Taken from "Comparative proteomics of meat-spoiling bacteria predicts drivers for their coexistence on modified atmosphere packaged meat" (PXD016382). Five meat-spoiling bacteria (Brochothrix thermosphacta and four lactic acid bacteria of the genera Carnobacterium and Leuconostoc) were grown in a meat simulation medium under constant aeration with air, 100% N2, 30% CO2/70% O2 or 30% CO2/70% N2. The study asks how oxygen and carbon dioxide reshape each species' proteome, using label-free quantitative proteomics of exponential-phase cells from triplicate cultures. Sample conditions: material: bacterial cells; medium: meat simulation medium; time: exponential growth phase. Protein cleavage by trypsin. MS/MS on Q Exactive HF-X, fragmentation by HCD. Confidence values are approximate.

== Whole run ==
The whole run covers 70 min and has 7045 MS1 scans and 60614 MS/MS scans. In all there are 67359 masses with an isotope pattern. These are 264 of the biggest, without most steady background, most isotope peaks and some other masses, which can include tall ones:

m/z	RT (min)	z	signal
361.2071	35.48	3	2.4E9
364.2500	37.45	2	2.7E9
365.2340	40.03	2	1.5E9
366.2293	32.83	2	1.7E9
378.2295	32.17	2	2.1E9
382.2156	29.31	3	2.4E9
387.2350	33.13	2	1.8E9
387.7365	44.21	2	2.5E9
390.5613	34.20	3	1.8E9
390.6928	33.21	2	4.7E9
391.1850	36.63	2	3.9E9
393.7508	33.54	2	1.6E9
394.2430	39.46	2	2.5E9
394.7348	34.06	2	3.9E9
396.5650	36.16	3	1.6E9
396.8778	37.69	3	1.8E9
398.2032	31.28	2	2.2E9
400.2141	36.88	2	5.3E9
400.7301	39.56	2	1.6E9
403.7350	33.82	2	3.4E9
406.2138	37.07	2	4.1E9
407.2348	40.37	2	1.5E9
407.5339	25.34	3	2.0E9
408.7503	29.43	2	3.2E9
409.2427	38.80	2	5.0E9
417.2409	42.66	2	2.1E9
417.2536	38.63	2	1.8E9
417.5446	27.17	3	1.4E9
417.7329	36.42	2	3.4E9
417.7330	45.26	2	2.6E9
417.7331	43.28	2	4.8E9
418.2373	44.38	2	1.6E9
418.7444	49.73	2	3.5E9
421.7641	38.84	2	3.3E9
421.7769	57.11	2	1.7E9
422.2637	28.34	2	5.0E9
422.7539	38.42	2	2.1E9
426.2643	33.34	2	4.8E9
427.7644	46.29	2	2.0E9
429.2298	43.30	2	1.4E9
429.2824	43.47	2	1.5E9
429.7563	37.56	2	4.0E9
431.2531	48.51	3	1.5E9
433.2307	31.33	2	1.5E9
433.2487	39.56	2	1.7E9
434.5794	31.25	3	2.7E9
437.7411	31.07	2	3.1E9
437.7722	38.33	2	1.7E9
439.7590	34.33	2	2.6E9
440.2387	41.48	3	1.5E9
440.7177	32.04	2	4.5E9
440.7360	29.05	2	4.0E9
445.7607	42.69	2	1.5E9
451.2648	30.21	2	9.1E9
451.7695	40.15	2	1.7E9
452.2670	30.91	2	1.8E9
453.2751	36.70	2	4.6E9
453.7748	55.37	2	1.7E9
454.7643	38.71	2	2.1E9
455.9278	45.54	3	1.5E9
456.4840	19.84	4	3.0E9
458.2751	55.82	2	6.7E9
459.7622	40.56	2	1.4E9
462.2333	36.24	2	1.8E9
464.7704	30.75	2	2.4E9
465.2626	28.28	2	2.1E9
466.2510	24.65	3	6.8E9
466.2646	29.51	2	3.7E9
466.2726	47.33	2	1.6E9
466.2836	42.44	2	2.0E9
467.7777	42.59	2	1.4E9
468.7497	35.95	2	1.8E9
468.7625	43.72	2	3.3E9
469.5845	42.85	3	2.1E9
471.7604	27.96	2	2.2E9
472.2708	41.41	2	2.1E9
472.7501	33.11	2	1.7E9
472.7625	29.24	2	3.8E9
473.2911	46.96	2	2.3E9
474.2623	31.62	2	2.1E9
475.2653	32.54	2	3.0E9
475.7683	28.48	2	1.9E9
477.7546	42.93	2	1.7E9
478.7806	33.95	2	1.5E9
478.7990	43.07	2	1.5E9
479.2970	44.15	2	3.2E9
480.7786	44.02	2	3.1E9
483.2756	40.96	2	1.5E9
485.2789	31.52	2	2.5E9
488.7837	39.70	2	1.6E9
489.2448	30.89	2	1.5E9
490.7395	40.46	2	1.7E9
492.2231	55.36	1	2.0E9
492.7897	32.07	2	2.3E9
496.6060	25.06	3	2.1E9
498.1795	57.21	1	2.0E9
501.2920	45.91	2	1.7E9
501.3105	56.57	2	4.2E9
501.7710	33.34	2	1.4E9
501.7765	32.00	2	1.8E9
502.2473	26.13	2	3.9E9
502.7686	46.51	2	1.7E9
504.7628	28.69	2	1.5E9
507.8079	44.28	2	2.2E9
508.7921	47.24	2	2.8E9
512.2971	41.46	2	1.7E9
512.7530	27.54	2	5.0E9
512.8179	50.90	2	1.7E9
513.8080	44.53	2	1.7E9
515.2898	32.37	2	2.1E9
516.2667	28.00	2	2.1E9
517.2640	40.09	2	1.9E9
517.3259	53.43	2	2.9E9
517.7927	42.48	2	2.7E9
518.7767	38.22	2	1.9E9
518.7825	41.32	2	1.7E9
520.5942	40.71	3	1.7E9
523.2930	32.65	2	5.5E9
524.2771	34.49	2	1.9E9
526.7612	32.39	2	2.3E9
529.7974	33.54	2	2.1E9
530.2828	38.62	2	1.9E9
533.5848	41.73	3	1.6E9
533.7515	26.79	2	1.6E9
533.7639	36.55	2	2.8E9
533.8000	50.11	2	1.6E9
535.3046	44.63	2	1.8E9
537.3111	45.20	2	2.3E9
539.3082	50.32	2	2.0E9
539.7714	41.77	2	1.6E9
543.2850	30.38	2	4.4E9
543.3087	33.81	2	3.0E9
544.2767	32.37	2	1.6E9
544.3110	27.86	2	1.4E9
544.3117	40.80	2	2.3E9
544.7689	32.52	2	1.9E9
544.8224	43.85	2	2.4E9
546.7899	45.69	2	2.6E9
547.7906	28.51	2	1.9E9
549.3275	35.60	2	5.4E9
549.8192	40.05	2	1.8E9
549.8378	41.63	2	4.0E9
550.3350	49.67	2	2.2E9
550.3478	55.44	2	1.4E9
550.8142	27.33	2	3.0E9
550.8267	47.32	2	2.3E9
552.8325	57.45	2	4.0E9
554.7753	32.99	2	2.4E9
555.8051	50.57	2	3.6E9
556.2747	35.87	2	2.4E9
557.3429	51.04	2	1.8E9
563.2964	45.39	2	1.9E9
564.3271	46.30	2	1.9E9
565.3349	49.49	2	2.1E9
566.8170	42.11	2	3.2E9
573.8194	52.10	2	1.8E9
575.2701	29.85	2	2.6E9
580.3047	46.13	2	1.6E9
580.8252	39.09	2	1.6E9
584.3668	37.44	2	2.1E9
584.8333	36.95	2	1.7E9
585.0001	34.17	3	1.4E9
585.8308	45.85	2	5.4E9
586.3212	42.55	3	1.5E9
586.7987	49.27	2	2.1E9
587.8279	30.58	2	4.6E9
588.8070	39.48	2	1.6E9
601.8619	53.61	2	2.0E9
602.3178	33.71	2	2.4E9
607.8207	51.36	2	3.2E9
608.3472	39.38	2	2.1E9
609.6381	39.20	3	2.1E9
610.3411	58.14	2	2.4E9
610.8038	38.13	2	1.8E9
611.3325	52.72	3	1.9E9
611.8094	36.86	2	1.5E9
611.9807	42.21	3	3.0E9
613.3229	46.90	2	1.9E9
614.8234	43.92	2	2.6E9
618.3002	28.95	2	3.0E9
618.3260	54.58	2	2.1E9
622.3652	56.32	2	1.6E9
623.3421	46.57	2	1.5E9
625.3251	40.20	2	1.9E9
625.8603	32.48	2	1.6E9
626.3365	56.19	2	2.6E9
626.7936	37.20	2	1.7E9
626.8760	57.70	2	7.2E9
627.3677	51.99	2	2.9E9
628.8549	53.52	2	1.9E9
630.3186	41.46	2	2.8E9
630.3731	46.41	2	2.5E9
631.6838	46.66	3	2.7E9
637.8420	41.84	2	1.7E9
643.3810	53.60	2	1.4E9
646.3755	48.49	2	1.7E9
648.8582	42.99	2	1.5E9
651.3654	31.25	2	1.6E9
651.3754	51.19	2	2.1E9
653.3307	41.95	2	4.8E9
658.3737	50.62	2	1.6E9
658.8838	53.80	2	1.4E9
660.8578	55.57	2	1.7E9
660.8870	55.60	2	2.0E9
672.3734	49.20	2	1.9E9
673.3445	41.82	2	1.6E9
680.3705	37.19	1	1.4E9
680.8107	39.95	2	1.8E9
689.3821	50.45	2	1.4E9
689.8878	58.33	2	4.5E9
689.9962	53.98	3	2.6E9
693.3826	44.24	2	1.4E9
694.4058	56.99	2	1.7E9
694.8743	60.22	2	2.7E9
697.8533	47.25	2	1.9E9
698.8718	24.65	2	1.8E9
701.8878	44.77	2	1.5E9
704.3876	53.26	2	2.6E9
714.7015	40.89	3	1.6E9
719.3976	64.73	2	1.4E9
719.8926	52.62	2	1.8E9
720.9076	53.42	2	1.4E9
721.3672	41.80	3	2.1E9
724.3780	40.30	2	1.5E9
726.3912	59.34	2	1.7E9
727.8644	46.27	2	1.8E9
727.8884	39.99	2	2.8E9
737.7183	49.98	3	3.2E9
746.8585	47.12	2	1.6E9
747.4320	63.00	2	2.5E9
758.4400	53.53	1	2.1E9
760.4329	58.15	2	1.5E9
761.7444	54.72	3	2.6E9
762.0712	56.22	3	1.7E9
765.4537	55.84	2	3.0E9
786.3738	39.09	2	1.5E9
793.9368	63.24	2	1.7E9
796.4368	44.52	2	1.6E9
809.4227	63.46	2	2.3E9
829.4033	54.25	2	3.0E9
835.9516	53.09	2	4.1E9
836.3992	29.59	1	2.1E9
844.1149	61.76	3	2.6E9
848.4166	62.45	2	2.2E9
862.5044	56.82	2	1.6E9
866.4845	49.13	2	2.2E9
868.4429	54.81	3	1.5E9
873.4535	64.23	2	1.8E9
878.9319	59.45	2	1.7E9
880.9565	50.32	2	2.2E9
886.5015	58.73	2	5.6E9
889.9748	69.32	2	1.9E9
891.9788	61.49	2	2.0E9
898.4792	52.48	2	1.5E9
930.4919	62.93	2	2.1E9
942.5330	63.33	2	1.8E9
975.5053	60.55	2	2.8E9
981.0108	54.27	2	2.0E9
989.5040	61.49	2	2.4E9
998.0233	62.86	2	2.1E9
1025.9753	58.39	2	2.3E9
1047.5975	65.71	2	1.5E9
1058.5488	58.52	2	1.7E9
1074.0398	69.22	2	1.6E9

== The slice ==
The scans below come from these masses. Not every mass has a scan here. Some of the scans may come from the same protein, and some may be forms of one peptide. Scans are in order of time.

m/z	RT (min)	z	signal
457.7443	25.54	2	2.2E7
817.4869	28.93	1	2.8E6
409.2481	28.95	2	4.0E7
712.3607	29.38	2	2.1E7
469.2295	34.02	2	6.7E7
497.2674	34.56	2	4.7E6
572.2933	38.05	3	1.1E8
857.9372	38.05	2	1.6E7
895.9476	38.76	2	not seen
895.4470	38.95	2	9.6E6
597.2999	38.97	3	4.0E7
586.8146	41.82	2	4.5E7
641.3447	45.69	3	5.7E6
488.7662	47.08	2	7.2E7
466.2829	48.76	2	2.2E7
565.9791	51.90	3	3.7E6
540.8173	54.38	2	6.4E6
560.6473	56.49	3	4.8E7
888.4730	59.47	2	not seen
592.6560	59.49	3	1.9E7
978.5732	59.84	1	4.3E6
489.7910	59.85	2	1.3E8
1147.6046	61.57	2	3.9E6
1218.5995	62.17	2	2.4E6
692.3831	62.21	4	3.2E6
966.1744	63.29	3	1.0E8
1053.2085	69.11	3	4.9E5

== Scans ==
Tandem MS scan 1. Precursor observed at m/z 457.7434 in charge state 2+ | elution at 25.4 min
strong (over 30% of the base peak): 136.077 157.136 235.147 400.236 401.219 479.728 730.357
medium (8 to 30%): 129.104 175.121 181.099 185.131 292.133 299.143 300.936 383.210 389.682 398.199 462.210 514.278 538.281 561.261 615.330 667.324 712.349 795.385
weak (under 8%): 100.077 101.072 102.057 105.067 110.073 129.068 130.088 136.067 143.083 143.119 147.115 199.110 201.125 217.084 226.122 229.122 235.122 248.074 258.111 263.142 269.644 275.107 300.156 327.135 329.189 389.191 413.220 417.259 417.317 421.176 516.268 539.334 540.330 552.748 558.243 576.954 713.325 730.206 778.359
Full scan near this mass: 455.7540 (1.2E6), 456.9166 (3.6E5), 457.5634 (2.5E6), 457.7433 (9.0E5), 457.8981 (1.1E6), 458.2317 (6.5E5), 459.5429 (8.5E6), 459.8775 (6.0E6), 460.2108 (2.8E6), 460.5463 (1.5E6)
Interpretation: AIDTNPGAR
Confidence: very high
Other candidates: none
Protein: Tyrosine--tRNA ligase (tyrS, A0ABM9V5M6)
Ions assigned: a2 157.136 | y7 730.357 | y4 400.236 | y6 615.330 | b2 185.131 | y1 175.121 | y5 514.278 | y4-NH3 383.210 | y7-H2O 712.349 | b3 300.156 | internal GA-CO 101.072 | internal DT 217.084 | internal ID 229.122 | internal GA 129.068 | internal PGA 226.122 | y7-NH3 713.325 | internal ID-CO 201.125 | y8-H2O^2+ 413.220

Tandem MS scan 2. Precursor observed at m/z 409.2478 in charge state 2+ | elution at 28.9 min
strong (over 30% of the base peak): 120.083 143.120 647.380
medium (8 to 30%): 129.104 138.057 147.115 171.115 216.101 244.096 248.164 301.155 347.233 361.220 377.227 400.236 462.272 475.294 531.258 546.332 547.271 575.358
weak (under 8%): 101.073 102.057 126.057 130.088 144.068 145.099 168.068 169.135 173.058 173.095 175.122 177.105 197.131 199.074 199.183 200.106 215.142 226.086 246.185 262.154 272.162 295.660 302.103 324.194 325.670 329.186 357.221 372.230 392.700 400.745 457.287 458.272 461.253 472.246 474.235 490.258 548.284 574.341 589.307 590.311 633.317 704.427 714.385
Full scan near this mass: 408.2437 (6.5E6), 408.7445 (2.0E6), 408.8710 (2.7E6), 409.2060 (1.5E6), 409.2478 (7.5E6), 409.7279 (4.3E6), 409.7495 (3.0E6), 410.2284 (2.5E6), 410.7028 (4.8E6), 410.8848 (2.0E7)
Interpretation: GITAQVTK
Confidence: very high
Other candidates: none
Protein: Tyrosine--tRNA ligase (tyrS, A0ABM9V5M6)
Ions assigned: a2 143.120 | y6 647.380 | b2 171.115 | y5 546.332 | y1 147.115 | internal TAQ 301.155 | y1-H2O 129.104 | y2 248.164 | y4 475.294 | y3 347.233 | Imm-Q 101.073 | internal QVT 329.186 | y1-NH3 130.088 | internal TA-CO 145.099 | internal TA 173.095 | internal IT 215.142 | internal IT-H2O 197.131 | y6^2+ 324.194 | y4-H2O 457.287 | internal AQ 200.106 | y4-NH3 458.272 | b3 272.162

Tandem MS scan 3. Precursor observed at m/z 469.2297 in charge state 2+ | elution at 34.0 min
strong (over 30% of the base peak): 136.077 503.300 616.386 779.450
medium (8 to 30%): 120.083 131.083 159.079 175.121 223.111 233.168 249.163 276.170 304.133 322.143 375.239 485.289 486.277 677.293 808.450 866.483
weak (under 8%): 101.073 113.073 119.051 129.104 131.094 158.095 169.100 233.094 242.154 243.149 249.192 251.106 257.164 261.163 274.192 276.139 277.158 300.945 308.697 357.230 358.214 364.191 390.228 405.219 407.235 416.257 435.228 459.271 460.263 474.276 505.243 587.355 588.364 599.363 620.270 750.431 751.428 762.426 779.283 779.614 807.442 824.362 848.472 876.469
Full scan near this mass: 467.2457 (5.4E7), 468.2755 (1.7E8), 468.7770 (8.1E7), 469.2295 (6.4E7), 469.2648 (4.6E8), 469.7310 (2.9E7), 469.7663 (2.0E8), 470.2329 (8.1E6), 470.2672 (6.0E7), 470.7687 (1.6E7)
Interpretation: LFGDNDTR
Confidence: high
Other candidates: none
Protein: Tyrosine--tRNA ligase (tyrS, A0ABM9V5M6)
Ions assigned: y1 175.121 | y6 677.293 | Imm-F 120.083 | y2 276.170 | a2 233.168 | y7 824.362 | y4 505.243 | b2 261.163 | y1-NH3 158.095 | y5 620.270 | b2-H2O 243.149

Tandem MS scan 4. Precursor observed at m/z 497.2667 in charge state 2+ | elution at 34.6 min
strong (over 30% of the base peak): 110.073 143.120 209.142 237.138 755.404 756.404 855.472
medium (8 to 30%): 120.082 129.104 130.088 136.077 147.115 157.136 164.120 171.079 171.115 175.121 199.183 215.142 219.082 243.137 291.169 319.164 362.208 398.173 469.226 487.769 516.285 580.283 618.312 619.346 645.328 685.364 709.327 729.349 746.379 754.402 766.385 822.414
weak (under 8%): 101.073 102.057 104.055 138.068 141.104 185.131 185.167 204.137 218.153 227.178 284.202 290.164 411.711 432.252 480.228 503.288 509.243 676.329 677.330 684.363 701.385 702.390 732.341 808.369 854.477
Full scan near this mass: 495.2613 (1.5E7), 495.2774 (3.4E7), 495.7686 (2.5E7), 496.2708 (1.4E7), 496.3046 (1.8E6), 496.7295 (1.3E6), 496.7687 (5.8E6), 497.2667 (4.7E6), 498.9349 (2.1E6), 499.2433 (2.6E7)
Interpretation: GLLEAM[+15.9949]ASGK picked at isotope +1
Confidence: very high
Other candidates: none
Protein: Tyrosine--tRNA ligase (tyrS, A0ABM9V5M6)
Ions assigned: a2 143.120 | y6 580.283 | y7 709.327 | y1-H2O 129.104 | b2 171.115 | y1 147.115 | y8 822.414 | y7-CH4SO 645.328 | y6-CH4SO 516.285 | y1-NH3 130.088 | y3 291.169 | y4 362.208 | b3 284.202 | y8^2+ 411.711 | Imm-M 104.055 | Imm-E 102.057 | y2 204.137 | y5 509.243

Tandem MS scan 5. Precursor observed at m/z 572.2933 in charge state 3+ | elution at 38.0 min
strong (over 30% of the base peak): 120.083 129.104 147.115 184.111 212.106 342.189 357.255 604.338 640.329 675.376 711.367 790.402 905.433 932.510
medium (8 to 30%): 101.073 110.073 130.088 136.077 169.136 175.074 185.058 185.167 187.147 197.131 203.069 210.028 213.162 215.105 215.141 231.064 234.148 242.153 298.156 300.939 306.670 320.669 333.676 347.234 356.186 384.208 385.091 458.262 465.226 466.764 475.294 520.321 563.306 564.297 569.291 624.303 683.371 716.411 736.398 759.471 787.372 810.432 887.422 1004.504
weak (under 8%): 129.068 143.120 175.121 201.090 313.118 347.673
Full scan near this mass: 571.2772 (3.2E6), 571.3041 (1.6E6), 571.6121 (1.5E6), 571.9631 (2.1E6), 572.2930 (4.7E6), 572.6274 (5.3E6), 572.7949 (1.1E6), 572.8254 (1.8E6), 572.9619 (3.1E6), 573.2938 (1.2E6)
Interpretation: FVHGQAAVDDAEQLSK
Confidence: very high
Other candidates: none
Protein: Tyrosine--tRNA ligase (tyrS, A0ABM9V5M6)
Ions assigned: b7 711.367 | y8 905.433 | b6 640.329 | y1 147.115 | Imm-F 120.083 | y7 790.402 | y6 675.376 | y1-H2O 129.104 | y5 604.338 | y2 234.148 | Imm-Q 101.073 | y1-NH3 130.088 | y3 347.234 | y9 1004.504 | y4 475.294 | b5 569.291 | b7^2+ 356.186 | Imm-H 110.073 | a7 683.371 | b8 810.432 | internal VD 215.105 | internal DD-CO 203.069 | b3 384.208 | internal DD 231.064 | b6^2+ 320.669 | internal QL 242.153 | y8-H2O 887.422 | internal AE 201.090 | b7-NH3^2+ 347.673

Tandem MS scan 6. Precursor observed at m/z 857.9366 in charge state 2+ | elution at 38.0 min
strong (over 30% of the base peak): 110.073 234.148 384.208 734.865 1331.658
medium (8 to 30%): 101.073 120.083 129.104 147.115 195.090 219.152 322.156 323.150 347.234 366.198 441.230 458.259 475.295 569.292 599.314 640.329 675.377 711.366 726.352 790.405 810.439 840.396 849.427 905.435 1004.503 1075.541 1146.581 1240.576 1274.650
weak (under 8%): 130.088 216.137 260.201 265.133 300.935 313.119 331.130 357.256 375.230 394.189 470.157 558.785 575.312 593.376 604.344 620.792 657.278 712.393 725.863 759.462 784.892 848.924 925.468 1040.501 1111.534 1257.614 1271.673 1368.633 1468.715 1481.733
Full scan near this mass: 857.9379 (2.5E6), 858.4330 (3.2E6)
Same neutral mass as scan 5, in a different charge state and at about the same time. The peaks in common include scan 5's y2, y3, y4, y5, y6, y7, y8 and y9.
Interpretation: FVHGQAAVDDAEQLSK
Confidence: very high
Other candidates: none
Protein: Tyrosine--tRNA ligase (tyrS, A0ABM9V5M6)
Ions assigned: y14^2+ 734.865 | b3 384.208 | Imm-H 110.073 | y13 1331.658 | y2 234.148 | y11 1146.581 | b5 569.292 | y10 1075.541 | y1 147.115 | b6 640.329 | Imm-Q 101.073 | y3 347.234 | b7 711.366 | b4 441.230 | internal HG 195.090 | y6 675.377 | y9 1004.503 | y1-H2O 129.104 | y8 905.435 | y7 790.405 | y4 475.295 | b3-H2O 366.198 | b12 1240.576 | precursor-NH3^2+ 849.427 | y14-NH3^2+ 726.352 | b8 810.439 | internal HGQ 323.150 | a2 219.152 | Imm-F 120.083 | y12 1274.650 | y14-H2O^2+ 725.863 | precursor-H2O^2+ 848.924 | b13 1368.633 | y12-NH3 1257.614 | y5 604.344 | b10 1040.501 | b9 925.468 | b14 1481.733 | internal HGQA 394.189 | b11 1111.534 | y1-NH3 130.088 | y2-H2O 216.137 | y14 1468.715 | b12^2+ 620.792

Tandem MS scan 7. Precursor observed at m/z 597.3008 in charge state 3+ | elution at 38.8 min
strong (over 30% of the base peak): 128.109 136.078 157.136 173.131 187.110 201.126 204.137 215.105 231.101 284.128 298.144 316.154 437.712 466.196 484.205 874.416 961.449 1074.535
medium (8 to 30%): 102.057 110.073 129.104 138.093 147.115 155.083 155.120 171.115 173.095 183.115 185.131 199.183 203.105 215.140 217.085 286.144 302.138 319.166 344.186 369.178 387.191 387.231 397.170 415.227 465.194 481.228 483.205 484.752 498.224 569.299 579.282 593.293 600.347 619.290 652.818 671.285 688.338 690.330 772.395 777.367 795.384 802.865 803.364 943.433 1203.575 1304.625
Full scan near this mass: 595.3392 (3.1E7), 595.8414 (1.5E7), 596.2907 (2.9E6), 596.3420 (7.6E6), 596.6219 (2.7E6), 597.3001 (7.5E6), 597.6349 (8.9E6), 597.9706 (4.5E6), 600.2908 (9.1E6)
Interpretation: VTDVATEISPSAHYDGK
Confidence: very high
Other candidates: none
Protein: Tyrosine--tRNA ligase (tyrS, A0ABM9V5M6)
Ions assigned: y8 874.416 | y9 961.449 | a2 173.131 | b3 316.154 | b2 201.126 | b3-H2O 298.144 | y10 1074.535 | internal TE 231.101 | y2-NH3 187.110 | y2 204.137 | Imm-Y 136.078 | y8^2+ 437.712 | internal DV 215.105 | y3-NH3 302.138 | y9^2+ 481.228 | internal TDVA 387.191 | y13^2+ 688.338 | y5 619.290 | y12^2+ 652.818 | a4 387.231 | b4 415.227 | internal TD 217.085 | y1-H2O 129.104 | internal DVA 286.144 | internal AT 173.095 | y11 1203.575 | b2-H2O 183.115 | y7 777.367 | internal TE-CO 203.105 | y12 1304.625 | internal AT-H2O 155.083 | y1 147.115 | y3 319.166 | y11-H2O^2+ 593.293 | Imm-E 102.057 | Imm-H 110.073 | internal VA 171.115 | internal PSAHYD 671.285 | internal TEI 344.186 | b6-H2O 569.299 | y9-H2O 943.433 | y6 690.330 | y15^2+ 795.384

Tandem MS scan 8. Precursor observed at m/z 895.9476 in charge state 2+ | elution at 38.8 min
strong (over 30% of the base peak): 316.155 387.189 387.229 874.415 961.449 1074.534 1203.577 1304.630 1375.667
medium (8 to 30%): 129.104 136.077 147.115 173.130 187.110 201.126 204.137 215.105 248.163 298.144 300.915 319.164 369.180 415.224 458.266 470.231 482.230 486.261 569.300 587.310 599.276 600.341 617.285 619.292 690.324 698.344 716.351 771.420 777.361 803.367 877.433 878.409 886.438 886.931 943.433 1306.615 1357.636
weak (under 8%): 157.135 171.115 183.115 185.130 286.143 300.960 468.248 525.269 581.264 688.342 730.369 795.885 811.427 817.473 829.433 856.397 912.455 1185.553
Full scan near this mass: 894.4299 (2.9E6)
Interpretation: VTDVATEISPSAHYDGK picked at isotope +1
Confidence: very high
Other candidates: none
Protein: Tyrosine--tRNA ligase (tyrS, A0ABM9V5M6)
Ions assigned: b3 316.155 | y9 961.449 | y8 874.415 | y10 1074.534 | y12 1304.630 | y13 1375.667 | y11 1203.577 | a4 387.229 | internal TDVA 387.189 | b4 415.224 | b3-H2O 298.144 | y5 619.292 | b5 486.261 | y2 204.137 | b7-H2O 698.344 | y4 482.230 | precursor-NH3^2+ 886.931 | Imm-Y 136.077 | b2 201.126 | b7 716.351 | precursor-H2O^2+ 886.438 | b6-H2O 569.300 | y2-NH3 187.110 | y1 147.115 | y3 319.164 | y1-H2O 129.104 | y7 777.361 | a2 173.130 | b6 587.310 | a5 458.266 | y9-H2O 943.433 | internal DV 215.105 | y6 690.324 | y13^2+ 688.342 | b8 829.433 | b5-H2O 468.248 | b8-H2O 811.427 | internal DVA 286.143 | internal VA 171.115 | b2-H2O 183.115 | y8-H2O 856.397

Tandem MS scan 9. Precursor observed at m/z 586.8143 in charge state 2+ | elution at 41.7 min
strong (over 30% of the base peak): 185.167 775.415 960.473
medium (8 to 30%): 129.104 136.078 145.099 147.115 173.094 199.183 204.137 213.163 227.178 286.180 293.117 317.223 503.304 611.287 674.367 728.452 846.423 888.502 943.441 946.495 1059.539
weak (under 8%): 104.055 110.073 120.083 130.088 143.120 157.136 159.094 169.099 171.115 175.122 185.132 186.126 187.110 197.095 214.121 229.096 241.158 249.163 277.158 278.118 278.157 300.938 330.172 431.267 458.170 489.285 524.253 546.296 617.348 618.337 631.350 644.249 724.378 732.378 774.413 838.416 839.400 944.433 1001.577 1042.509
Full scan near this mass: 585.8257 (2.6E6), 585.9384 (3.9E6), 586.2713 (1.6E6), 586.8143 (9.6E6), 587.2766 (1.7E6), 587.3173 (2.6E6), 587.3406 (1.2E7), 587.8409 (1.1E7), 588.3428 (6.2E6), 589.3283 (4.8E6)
Interpretation: IVNNNDWLGK
Confidence: very high
Other candidates: none
Protein: Tyrosine--tRNA ligase (tyrS, A0ABM9V5M6)
Ions assigned: a2 185.167 | y8 960.473 | b2 213.163 | y2 204.137 | y8-NH3 943.441 | y1-H2O 129.104 | y1 147.115 | y4 503.304 | y3 317.223 | y7 846.423 | y9 1059.539 | internal NNND 458.170 | y6 732.378 | y5 618.337 | y1-NH3 130.088 | y2-NH3 187.110 | y2-H2O 186.126 | Imm-W 159.094 | y9-NH3 1042.509
Likely also present: TALITGGASGLGR, 2+, precursor 587.34. Ions: b2 173.094 | y1 175.122 | b3 286.180 | y5 489.285 | y7 617.348 | y8 674.367 | y9 775.415 | y10 888.502

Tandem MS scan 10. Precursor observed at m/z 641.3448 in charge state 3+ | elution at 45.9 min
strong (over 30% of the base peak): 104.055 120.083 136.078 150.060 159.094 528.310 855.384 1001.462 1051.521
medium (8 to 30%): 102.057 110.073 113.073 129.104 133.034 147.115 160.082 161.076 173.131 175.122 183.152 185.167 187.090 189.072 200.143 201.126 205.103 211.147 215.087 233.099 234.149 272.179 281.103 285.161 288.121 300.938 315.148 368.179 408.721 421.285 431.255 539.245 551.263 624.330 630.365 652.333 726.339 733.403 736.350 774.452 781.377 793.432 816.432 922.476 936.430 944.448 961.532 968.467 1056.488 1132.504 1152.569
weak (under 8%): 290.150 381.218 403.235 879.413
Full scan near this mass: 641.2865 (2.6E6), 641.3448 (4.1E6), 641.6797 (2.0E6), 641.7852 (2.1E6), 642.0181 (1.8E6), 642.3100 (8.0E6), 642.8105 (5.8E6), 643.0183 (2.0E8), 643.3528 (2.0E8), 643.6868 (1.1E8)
Interpretation: unassigned

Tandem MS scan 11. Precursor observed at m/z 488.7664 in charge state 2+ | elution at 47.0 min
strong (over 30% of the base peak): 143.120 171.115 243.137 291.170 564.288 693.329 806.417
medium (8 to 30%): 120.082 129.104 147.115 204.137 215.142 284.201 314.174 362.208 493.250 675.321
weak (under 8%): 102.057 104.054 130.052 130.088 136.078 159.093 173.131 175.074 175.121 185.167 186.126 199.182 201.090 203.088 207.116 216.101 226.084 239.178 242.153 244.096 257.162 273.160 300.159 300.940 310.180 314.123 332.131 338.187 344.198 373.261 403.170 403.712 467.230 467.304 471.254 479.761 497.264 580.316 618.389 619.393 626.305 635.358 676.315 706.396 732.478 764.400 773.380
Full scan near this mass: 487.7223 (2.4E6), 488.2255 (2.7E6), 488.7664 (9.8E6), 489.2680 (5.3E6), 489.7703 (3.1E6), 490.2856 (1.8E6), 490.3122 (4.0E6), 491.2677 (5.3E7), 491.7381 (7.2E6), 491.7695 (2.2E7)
Interpretation: GLLEAMASGK
Confidence: very high
Other candidates: none
Protein: Tyrosine--tRNA ligase (tyrS, A0ABM9V5M6)
Ions assigned: a2 143.120 | y6 564.288 | y7 693.329 | y8 806.417 | b2 171.115 | y3 291.170 | internal LE 243.137 | internal LE-CO 215.142 | y4 362.208 | y5 493.250 | y7-H2O 675.321 | y1-H2O 129.104 | y2 204.137 | b3 284.201 | y1 147.115 | internal LEA 314.174 | y1-NH3 130.088 | y8^2+ 403.712 | internal ASG 216.101 | Imm-E 102.057 | precursor-H2O^2+ 479.761 | internal EAM-H2O 314.123 | internal EAM 332.131 | Imm-M 104.054 | y4-H2O 344.198 | internal AM 203.088 | internal EA 201.090 | internal EAMA 403.170 | y3-H2O 273.160 | y2-H2O 186.126

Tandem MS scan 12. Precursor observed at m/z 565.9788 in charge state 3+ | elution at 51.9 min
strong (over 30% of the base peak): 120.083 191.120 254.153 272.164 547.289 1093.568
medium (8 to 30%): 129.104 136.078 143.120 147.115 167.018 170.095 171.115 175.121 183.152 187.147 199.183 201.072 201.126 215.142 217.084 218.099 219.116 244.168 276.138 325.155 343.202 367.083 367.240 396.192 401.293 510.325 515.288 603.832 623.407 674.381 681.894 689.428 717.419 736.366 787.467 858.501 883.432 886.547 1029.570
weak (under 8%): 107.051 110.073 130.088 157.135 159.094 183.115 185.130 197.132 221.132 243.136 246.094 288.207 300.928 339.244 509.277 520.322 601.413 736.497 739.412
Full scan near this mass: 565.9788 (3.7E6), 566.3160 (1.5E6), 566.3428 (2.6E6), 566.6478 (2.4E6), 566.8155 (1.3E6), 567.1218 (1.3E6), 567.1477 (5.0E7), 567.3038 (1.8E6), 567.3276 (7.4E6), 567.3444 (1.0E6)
Interpretation: AFGLTIPLM[+15.9949]TDSTGKK
Confidence: high
Other candidates: none
Protein: Tyrosine--tRNA ligase (tyrS, A0ABM9V5M6)
Ions assigned: Imm-F 120.083 | a2 191.120 | y10^2+ 547.289 | y10 1093.568 | internal GLT 272.164 | internal GLT-H2O 254.153 | b2 219.116 | b3 276.138 | y10-CH4SO 1029.570 | y1 147.115 | y1-H2O 129.104 | y10-CH4SO^2+ 515.288 | y11^2+ 603.832 | y8 883.432 | y1-NH3 130.088 | y14^2+ 739.412

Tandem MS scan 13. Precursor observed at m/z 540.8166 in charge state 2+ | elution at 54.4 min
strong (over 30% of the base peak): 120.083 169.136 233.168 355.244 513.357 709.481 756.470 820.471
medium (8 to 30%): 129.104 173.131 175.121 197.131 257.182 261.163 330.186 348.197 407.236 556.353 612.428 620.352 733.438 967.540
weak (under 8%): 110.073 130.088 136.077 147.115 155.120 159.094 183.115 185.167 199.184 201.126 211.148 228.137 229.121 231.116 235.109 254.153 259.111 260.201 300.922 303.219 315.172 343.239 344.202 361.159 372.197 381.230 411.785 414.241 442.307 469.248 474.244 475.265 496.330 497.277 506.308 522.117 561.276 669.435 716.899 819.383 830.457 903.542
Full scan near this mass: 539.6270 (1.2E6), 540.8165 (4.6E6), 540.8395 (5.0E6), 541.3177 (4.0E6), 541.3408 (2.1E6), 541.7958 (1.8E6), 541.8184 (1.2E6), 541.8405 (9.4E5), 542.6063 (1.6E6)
Interpretation: LFSINVM[+15.9949]LK
Confidence: very high
Other candidates: none
Protein: Tyrosine--tRNA ligase (tyrS, A0ABM9V5M6)
Ions assigned: a2 233.168 | Imm-F 120.083 | y7 820.471 | y7-CH4SO 756.470 | b2 261.163 | y5 620.352 | y6 733.438 | y3 407.236 | y8 967.540 | y1-H2O 129.104 | internal SI-CO 173.131 | b3 348.197 | b3-H2O 330.186 | y5-CH4SO 556.353 | y4 506.308 | y8-CH4SO 903.542 | y1 147.115 | internal FS 235.109 | internal SI 201.126 | y6-CH4SO 669.435 | y3-CH4SO 343.239 | internal SINV 414.241 | internal SIN 315.172 | internal NVM[+15.9949] 361.159 | y2 260.201 | internal IN 228.137 | y1-NH3 130.088 | internal SI-H2O 183.115 | y4-CH4SO 442.307 | internal INVM[+15.9949] 474.244 | y8-H2O^2+ 475.265

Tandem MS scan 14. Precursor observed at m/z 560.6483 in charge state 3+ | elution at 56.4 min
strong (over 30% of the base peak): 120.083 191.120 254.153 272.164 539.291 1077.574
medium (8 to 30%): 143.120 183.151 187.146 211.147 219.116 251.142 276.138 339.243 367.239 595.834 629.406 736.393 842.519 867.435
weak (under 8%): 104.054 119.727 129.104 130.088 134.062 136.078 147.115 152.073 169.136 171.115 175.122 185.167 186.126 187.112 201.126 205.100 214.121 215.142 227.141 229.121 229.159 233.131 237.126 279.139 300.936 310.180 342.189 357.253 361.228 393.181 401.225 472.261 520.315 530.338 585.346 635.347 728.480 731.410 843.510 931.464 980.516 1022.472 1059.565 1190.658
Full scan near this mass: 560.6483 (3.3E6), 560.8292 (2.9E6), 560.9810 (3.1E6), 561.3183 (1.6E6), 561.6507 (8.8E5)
Against scan 12, the neutral mass is about 15.99 Da lighter. Shared peaks include scan 12's b2, b3 and y1. Moved by the same mass, divided by the ion's charge: that scan's y8 to 867.435, y10 to 1077.574, y10^2+ to 539.291, y11^2+ to 595.834, y14^2+ to 731.410.
Interpretation: AFGLTIPLMTDSTGKK
Confidence: very high
Other candidates: none
Protein: Tyrosine--tRNA ligase (tyrS, A0ABM9V5M6)
Ions assigned: Imm-F 120.083 | y10 1077.574 | a2 191.120 | y10^2+ 539.291 | internal GLT 272.164 | internal GLT-H2O 254.153 | b2 219.116 | y8 867.435 | b3 276.138 | internal LT-CO 187.146 | y7 736.393 | internal IP-CO 183.151 | internal IP 211.147 | internal GL-CO 143.120 | y11^2+ 595.834 | internal GL 171.115 | y5 520.315 | y9 980.516 | internal LT 215.142 | y1 147.115 | y1-H2O 129.104 | internal GK 186.126 | y10-H2O 1059.565 | y6 635.347 | Imm-M 104.054 | b6-H2O 585.346 | y14^2+ 731.410 | b5-H2O 472.261 | internal FG 205.100 | y1-NH3 130.088 | internal PLM 342.189 | y11 1190.658

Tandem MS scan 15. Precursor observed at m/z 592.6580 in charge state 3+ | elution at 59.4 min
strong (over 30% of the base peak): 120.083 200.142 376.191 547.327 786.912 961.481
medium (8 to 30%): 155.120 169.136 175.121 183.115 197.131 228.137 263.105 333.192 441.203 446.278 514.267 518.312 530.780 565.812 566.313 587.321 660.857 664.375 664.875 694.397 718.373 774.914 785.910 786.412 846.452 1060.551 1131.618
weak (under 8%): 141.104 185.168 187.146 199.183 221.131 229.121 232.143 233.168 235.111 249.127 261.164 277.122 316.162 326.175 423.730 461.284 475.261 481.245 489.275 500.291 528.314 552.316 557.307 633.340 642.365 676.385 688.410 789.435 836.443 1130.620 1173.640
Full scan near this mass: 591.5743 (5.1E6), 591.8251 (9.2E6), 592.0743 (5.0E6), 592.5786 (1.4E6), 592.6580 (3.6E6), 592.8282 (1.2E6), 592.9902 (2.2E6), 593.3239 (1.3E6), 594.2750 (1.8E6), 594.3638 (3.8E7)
Interpretation: NIIDFLVDGGVDQSKR
Confidence: very high
Other candidates: none
Protein: Tyrosine--tRNA ligase (tyrS, A0ABM9V5M6)
Ions assigned: a2 200.142 | Imm-F 120.083 | y9 961.481 | internal IDF 376.191 | b2 228.137 | y8 846.452 | y10 1060.551 | y14^2+ 774.914 | y13^2+ 718.373 | y12^2+ 660.857 | y1 175.121 | internal DF 263.105 | y10^2+ 530.780 | y11^2+ 587.321 | y4 518.312 | internal IIDF 489.275 | y5 633.340 | internal FL 261.164 | internal ID 229.121 | y9^2+ 481.245 | y8^2+ 423.730 | y7 789.435 | internal DFLV 475.261 | internal FL-CO 233.168 | internal DF-CO 235.111 | y11 1173.640

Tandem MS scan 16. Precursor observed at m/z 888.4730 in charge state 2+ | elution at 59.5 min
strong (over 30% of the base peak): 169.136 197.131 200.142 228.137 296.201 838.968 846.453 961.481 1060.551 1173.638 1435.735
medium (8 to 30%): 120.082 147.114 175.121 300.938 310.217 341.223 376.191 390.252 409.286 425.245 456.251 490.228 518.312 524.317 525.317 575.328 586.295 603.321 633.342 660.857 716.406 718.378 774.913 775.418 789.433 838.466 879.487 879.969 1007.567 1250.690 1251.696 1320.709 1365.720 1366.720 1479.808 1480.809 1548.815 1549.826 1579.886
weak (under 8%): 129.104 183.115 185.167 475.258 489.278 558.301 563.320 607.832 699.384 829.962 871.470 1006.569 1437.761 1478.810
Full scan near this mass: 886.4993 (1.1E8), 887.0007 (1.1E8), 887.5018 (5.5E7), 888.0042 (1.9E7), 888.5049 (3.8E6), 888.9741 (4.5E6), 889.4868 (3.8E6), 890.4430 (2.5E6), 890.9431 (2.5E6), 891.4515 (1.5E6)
The same neutral mass as scan 15, in a different charge state and at about the same time. The peaks in common include scan 15's y7, y8, y9, y10, y11, y12^2+, y13^2+ and y14^2+.
Interpretation: NIIDFLVDGGVDQSKR
Confidence: high
Other candidates: none
Protein: Tyrosine--tRNA ligase (tyrS, A0ABM9V5M6)
Ions assigned: a2 200.142 | b2 228.137 | y9 961.481 | y10 1060.551 | y8 846.453 | y11 1173.638 | y13 1435.735 | b4 456.251 | b5 603.321 | b3 341.223 | y4 518.312 | y14^2+ isotope 775.418 | y1 175.121 | internal IDF 376.191 | y14^2+ 774.913 | y12 1320.709 | b6 716.406 | y14 isotope 1549.826 | y14 1548.815 | y7 789.433 | Imm-F 120.082 | a5 575.328 | y12^2+ 660.857 | y3 390.252 | b5-NH3 586.295 | y5 633.342 | precursor-NH3^2+ 879.969 | y13^2+ 718.378 | internal IIDF 489.278 | internal DFLV 475.258 | b6-NH3 699.384

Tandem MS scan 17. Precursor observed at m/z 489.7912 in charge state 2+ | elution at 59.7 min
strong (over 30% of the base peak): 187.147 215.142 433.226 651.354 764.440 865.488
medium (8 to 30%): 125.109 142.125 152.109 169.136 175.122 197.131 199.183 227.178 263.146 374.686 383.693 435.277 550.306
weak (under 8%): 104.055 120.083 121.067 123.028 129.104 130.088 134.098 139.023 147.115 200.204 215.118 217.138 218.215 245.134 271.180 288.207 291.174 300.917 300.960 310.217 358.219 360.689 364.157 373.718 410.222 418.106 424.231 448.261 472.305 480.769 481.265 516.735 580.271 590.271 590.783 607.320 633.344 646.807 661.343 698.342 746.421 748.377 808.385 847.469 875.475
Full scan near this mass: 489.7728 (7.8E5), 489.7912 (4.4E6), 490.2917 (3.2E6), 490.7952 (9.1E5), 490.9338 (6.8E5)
Interpretation: LTLTDFLR
Confidence: very high
Other candidates: none
Protein: Tyrosine--tRNA ligase (tyrS, A0ABM9V5M6)
Ions assigned: y6 764.440 | a2 187.147 | y5 651.354 | b2 215.142 | y7 865.488 | y3 435.277 | y4 550.306 | b2-H2O 197.131 | y1 175.122 | b3-H2O 310.217 | Imm-F 120.083 | y6-H2O^2+ 373.718 | y2 288.207 | y2-NH3 271.180 | y5-H2O 633.344 | internal TDF 364.157

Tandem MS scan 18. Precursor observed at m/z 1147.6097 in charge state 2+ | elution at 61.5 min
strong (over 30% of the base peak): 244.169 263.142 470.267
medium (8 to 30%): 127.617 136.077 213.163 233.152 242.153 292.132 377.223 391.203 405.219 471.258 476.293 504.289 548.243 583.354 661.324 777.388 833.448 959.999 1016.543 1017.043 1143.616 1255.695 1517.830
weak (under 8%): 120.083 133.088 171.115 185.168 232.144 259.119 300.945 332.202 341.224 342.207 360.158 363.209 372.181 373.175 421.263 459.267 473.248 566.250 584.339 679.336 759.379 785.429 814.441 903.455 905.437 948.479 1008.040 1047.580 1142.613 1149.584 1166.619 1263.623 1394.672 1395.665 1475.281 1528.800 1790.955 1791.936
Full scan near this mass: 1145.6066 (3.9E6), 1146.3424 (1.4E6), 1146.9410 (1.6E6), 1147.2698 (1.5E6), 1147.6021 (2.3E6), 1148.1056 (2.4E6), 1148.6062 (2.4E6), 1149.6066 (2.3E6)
Interpretation: IGAYVGTDPTADSLHLGHLIPF
Confidence: high
Other candidates: none
Protein: Tyrosine--tRNA ligase (tyrS, A0ABM9V5M6)
Ions assigned: y2 263.142 | internal GAYV 391.203 | b20^2+ isotope 1017.043 | a4 377.223 | y14 1517.830 | b3 242.153 | b20^2+ 1016.543 | b4 405.219 | Imm-Y 136.077 | a5 476.293 | b8 777.388 | b19^2+ 959.999 | internal GAY 292.132 | b5 504.289 | b18^2+ 903.455 | internal VGTD 373.175 | b2 171.115 | b8-H2O 759.379 | internal LHLG 421.263 | Imm-F 120.083

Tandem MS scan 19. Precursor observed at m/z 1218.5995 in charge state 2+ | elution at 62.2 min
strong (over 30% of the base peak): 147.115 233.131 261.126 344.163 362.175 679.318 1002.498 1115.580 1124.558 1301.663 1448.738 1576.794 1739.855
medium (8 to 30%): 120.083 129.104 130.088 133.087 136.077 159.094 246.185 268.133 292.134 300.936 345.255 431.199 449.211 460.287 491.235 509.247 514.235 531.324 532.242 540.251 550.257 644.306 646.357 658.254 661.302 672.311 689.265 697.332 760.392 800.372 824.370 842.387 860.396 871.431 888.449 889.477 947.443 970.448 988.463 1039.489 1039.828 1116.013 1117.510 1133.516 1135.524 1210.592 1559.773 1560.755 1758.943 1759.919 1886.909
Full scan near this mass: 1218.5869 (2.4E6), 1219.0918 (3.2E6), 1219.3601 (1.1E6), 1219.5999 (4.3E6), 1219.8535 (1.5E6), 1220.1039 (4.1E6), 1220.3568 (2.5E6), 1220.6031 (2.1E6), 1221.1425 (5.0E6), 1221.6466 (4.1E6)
Interpretation: TSPYTFYQFWLNQNDADVVK
Confidence: very high
Other candidates: none
Protein: Tyrosine--tRNA ligase (tyrS, A0ABM9V5M6)
Ions assigned: y11 1301.663 | y10 1115.580 | y9 1002.498 | y12 1448.738 | internal PYT-H2O 344.163 | internal PYT 362.175 | y14 1739.855 | internal PY 261.126 | internal PY-CO 233.131 | y1 147.115 | y13 1576.794 | b6-H2O 679.318 | y18^2+ 1124.558 | y2 246.185 | internal PYTFYQ 800.372 | y7 760.392 | internal PYTFY 672.311 | y8 888.449 | Imm-W 159.094 | b5-H2O 532.242 | y13-NH3 1559.773 | y5 531.324 | internal PYTF 509.247 | y1-H2O 129.104 | y3 345.255 | b9 1135.524 | b4 449.211 | y6 646.357 | y4 460.287 | b8-H2O 970.448 | b6 697.332 | Imm-F 120.083 | b3-H2O 268.133 | Imm-Y 136.077 | b7-H2O 842.387 | b9-H2O 1117.510 | y8-NH3 871.431 | y15 1886.909 | b4-H2O 431.199 | y1-NH3 130.088 | b7 860.396 | internal TFYQ 540.251 | b8 988.463 | b5 550.257 | internal YQ 292.134

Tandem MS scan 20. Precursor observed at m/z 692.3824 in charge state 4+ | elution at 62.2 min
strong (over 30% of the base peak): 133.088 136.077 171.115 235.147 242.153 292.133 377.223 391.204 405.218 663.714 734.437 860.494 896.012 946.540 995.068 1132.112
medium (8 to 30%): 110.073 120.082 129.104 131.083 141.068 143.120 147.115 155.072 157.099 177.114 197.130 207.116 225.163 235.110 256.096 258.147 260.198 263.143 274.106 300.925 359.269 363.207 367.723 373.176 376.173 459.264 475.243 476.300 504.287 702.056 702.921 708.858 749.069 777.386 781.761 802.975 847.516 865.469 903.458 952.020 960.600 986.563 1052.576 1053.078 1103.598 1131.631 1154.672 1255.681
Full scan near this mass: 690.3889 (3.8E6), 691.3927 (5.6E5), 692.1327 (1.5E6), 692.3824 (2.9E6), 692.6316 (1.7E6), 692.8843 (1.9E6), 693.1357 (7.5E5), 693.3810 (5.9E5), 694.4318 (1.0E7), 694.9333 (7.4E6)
Interpretation: IGAYVGTDPTADSLHLGHLIPFMVLK picked at isotope +1
Confidence: very high
Other candidates: none
Protein: Tyrosine--tRNA ligase (tyrS, A0ABM9V5M6)
Ions assigned: y6 734.437 | Imm-Y 136.077 | y18^2+ 995.068 | b2 171.115 | b3 242.153 | y18^3+ 663.714 | internal GAY 292.133 | a4 377.223 | y16^2+ 896.012 | internal GAYV 391.204 | internal YV-CO 235.147 | y15^2+ 860.494 | b4 405.218 | y17^2+ 946.540 | internal GTD-H2O 256.096 | internal AY 235.110 | y21^2+ 1131.631 | internal AY-CO 207.116 | internal VGTD 373.176 | y1 147.115 | y19^2+ isotope 1053.078 | b5 504.287 | y18-NH3^2+ 986.563 | y2 260.198 | y6^2+ 367.723 | internal YV 263.143 | internal PFM 376.173 | internal PFMV 475.243 | y19^3+ 702.056 | y1-H2O 129.104 | b8 777.386 | y14^2+ 802.975 | Imm-F 120.082 | y7 847.516 | a2 143.120 | y19^2+ 1052.576 | internal VG 157.099 | internal VGT 258.147 | y12^2+ 702.921 | Imm-H 110.073 | b18^2+ 903.458 | y3 359.269 | y8 960.600 | internal GTD 274.106

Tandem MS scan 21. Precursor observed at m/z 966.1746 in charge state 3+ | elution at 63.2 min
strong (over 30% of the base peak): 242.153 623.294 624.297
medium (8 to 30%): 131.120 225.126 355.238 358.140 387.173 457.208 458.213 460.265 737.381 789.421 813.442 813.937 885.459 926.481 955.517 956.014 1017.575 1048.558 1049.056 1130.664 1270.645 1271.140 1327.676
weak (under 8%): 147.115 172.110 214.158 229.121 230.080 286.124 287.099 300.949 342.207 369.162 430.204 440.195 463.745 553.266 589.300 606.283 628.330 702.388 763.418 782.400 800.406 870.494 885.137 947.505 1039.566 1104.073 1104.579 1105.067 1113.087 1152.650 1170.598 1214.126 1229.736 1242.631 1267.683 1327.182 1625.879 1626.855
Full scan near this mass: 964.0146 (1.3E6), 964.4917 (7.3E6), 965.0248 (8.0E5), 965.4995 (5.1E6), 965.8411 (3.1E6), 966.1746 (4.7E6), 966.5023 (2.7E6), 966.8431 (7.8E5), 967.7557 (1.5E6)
Interpretation: LQIGGSDQWGN[+0.9840]ITSGIDLIHSLEGNAAK picked at isotope +1
Confidence: very low
Other candidates: LQIGGSDQ[+0.9840]WGNITSGIDLIHSLEGNAAK picked at isotope +1 - very low; LQIGGSDQWGNITSGIDLIHSLEGNAAK picked at isotope +2 - very low
Protein: Tyrosine--tRNA ligase (tyrS, A0ABM9V5M6)
Ions assigned, taking the likeliest candidate: b2 242.153 | y25^2+ 1271.140 | y26^2+ 1327.676 | y19^2+ 956.014 | y9 926.481 | b2-NH3 225.126 | y20^2+ 1049.056 | y8 789.421 | y16^2+ isotope 813.937 | b3 355.238 | y16^2+ 813.442 | y24^2+ 1242.631 | y21-H2O^2+ isotope 1104.579 | y12 1267.683 | y1 147.115 | y10 1039.566 | a2 214.158 | y21^2+ 1113.087 | y16 1625.879 | y9^2+ 463.745 | y22^2+ 1170.598 | y7 702.388 | y6 589.300 | y21-H2O^2+ 1104.073 | y11 1152.650 | internal IDL 342.207

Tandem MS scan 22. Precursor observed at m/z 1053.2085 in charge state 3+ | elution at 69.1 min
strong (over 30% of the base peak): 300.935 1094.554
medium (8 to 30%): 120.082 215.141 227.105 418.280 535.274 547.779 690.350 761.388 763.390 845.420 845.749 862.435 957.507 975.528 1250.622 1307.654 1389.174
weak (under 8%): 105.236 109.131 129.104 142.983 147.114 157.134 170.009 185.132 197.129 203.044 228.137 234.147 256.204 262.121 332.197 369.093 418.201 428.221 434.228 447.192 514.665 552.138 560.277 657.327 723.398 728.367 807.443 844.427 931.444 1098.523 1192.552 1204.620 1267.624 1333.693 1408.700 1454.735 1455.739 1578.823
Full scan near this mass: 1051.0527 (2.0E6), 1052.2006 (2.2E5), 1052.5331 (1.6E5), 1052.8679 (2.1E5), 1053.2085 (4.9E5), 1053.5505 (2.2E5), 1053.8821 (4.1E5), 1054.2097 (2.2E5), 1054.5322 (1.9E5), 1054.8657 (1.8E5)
Interpretation: ALFSGDVATLSAAQIADAFGGVPSFDITAESK picked at isotope +1
Confidence: high
Other candidates: ALFSGDVATLSAAQ[+0.9840]IADAFGGVPSFDITAESK - very low
Protein: Tyrosine--tRNA ligase (tyrS, A0ABM9V5M6)
Ions assigned, taking the likeliest candidate: y10 1094.554 | y13 1307.654 | Imm-F 120.082 | y12 1250.622 | y10^2+ 547.779 | b7 690.350 | b10-H2O 957.507 | b8 761.388 | b10 975.528 | b9 862.435 | y5 535.274 | internal TL 215.141 | y7 763.390 | y2 234.147 | internal PSFDI 560.277 | internal PSFD 447.192 | b13 1204.620 | y1-H2O 129.104 | y14 isotope 1455.739 | y14 1454.735 | b2 185.132 | b9-H2O 844.427 | b3 332.197 | internal FGG 262.121 | y4 434.228 | y1 147.114 | a2 157.134 | internal VP 197.129

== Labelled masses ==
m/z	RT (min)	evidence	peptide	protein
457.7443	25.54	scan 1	AIDTNPGAR	tyrS
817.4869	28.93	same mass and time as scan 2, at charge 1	GITAQVTK	tyrS
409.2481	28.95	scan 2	GITAQVTK	tyrS
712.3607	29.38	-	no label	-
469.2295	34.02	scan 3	LFGDNDTR	tyrS
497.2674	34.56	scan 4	GLLEAM[+15.9949]ASGK picked at isotope +1	tyrS
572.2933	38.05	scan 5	FVHGQAAVDDAEQLSK	tyrS
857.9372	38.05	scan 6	FVHGQAAVDDAEQLSK	tyrS
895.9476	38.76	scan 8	VTDVATEISPSAHYDGK picked at isotope +1	tyrS
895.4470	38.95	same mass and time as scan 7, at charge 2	VTDVATEISPSAHYDGK	tyrS
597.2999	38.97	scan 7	VTDVATEISPSAHYDGK	tyrS
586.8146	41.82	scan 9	IVNNNDWLGK	tyrS
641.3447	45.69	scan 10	no label	-
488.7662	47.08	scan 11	GLLEAMASGK	tyrS
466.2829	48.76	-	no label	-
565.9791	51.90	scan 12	AFGLTIPLM[+15.9949]TDSTGKK	tyrS
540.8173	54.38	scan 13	LFSINVM[+15.9949]LK	tyrS
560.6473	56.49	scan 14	AFGLTIPLMTDSTGKK	tyrS
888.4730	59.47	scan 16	NIIDFLVDGGVDQSKR	tyrS
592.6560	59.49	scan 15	NIIDFLVDGGVDQSKR	tyrS
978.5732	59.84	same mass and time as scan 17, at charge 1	LTLTDFLR	tyrS
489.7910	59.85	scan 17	LTLTDFLR	tyrS
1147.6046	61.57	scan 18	IGAYVGTDPTADSLHLGHLIPF	tyrS
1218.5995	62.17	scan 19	TSPYTFYQFWLNQNDADVVK	tyrS
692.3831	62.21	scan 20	IGAYVGTDPTADSLHLGHLIPFMVLK picked at isotope +1	tyrS
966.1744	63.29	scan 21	LQIGGSDQWGN[+0.9840]ITSGIDLIHSLEGNAAK picked at isotope +1 (uncertain)	tyrS
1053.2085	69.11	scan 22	ALFSGDVATLSAAQIADAFGGVPSFDITAESK picked at isotope +1	tyrS

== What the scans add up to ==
- Scans 1, 2, 3, 4, 5, 6, 7, 8, 9, 11, 12, 13, 14, 15, 16, 17, 18, 19, 20, 21 and 22: 16 peptides of Tyrosine--tRNA ligase (tyrS, A0ABM9V5M6). These scans cover residues 21-56, 99-132, 137-145, 183-226, 242-261, 280-288, 301-364 and 382-398 of its 415 residues.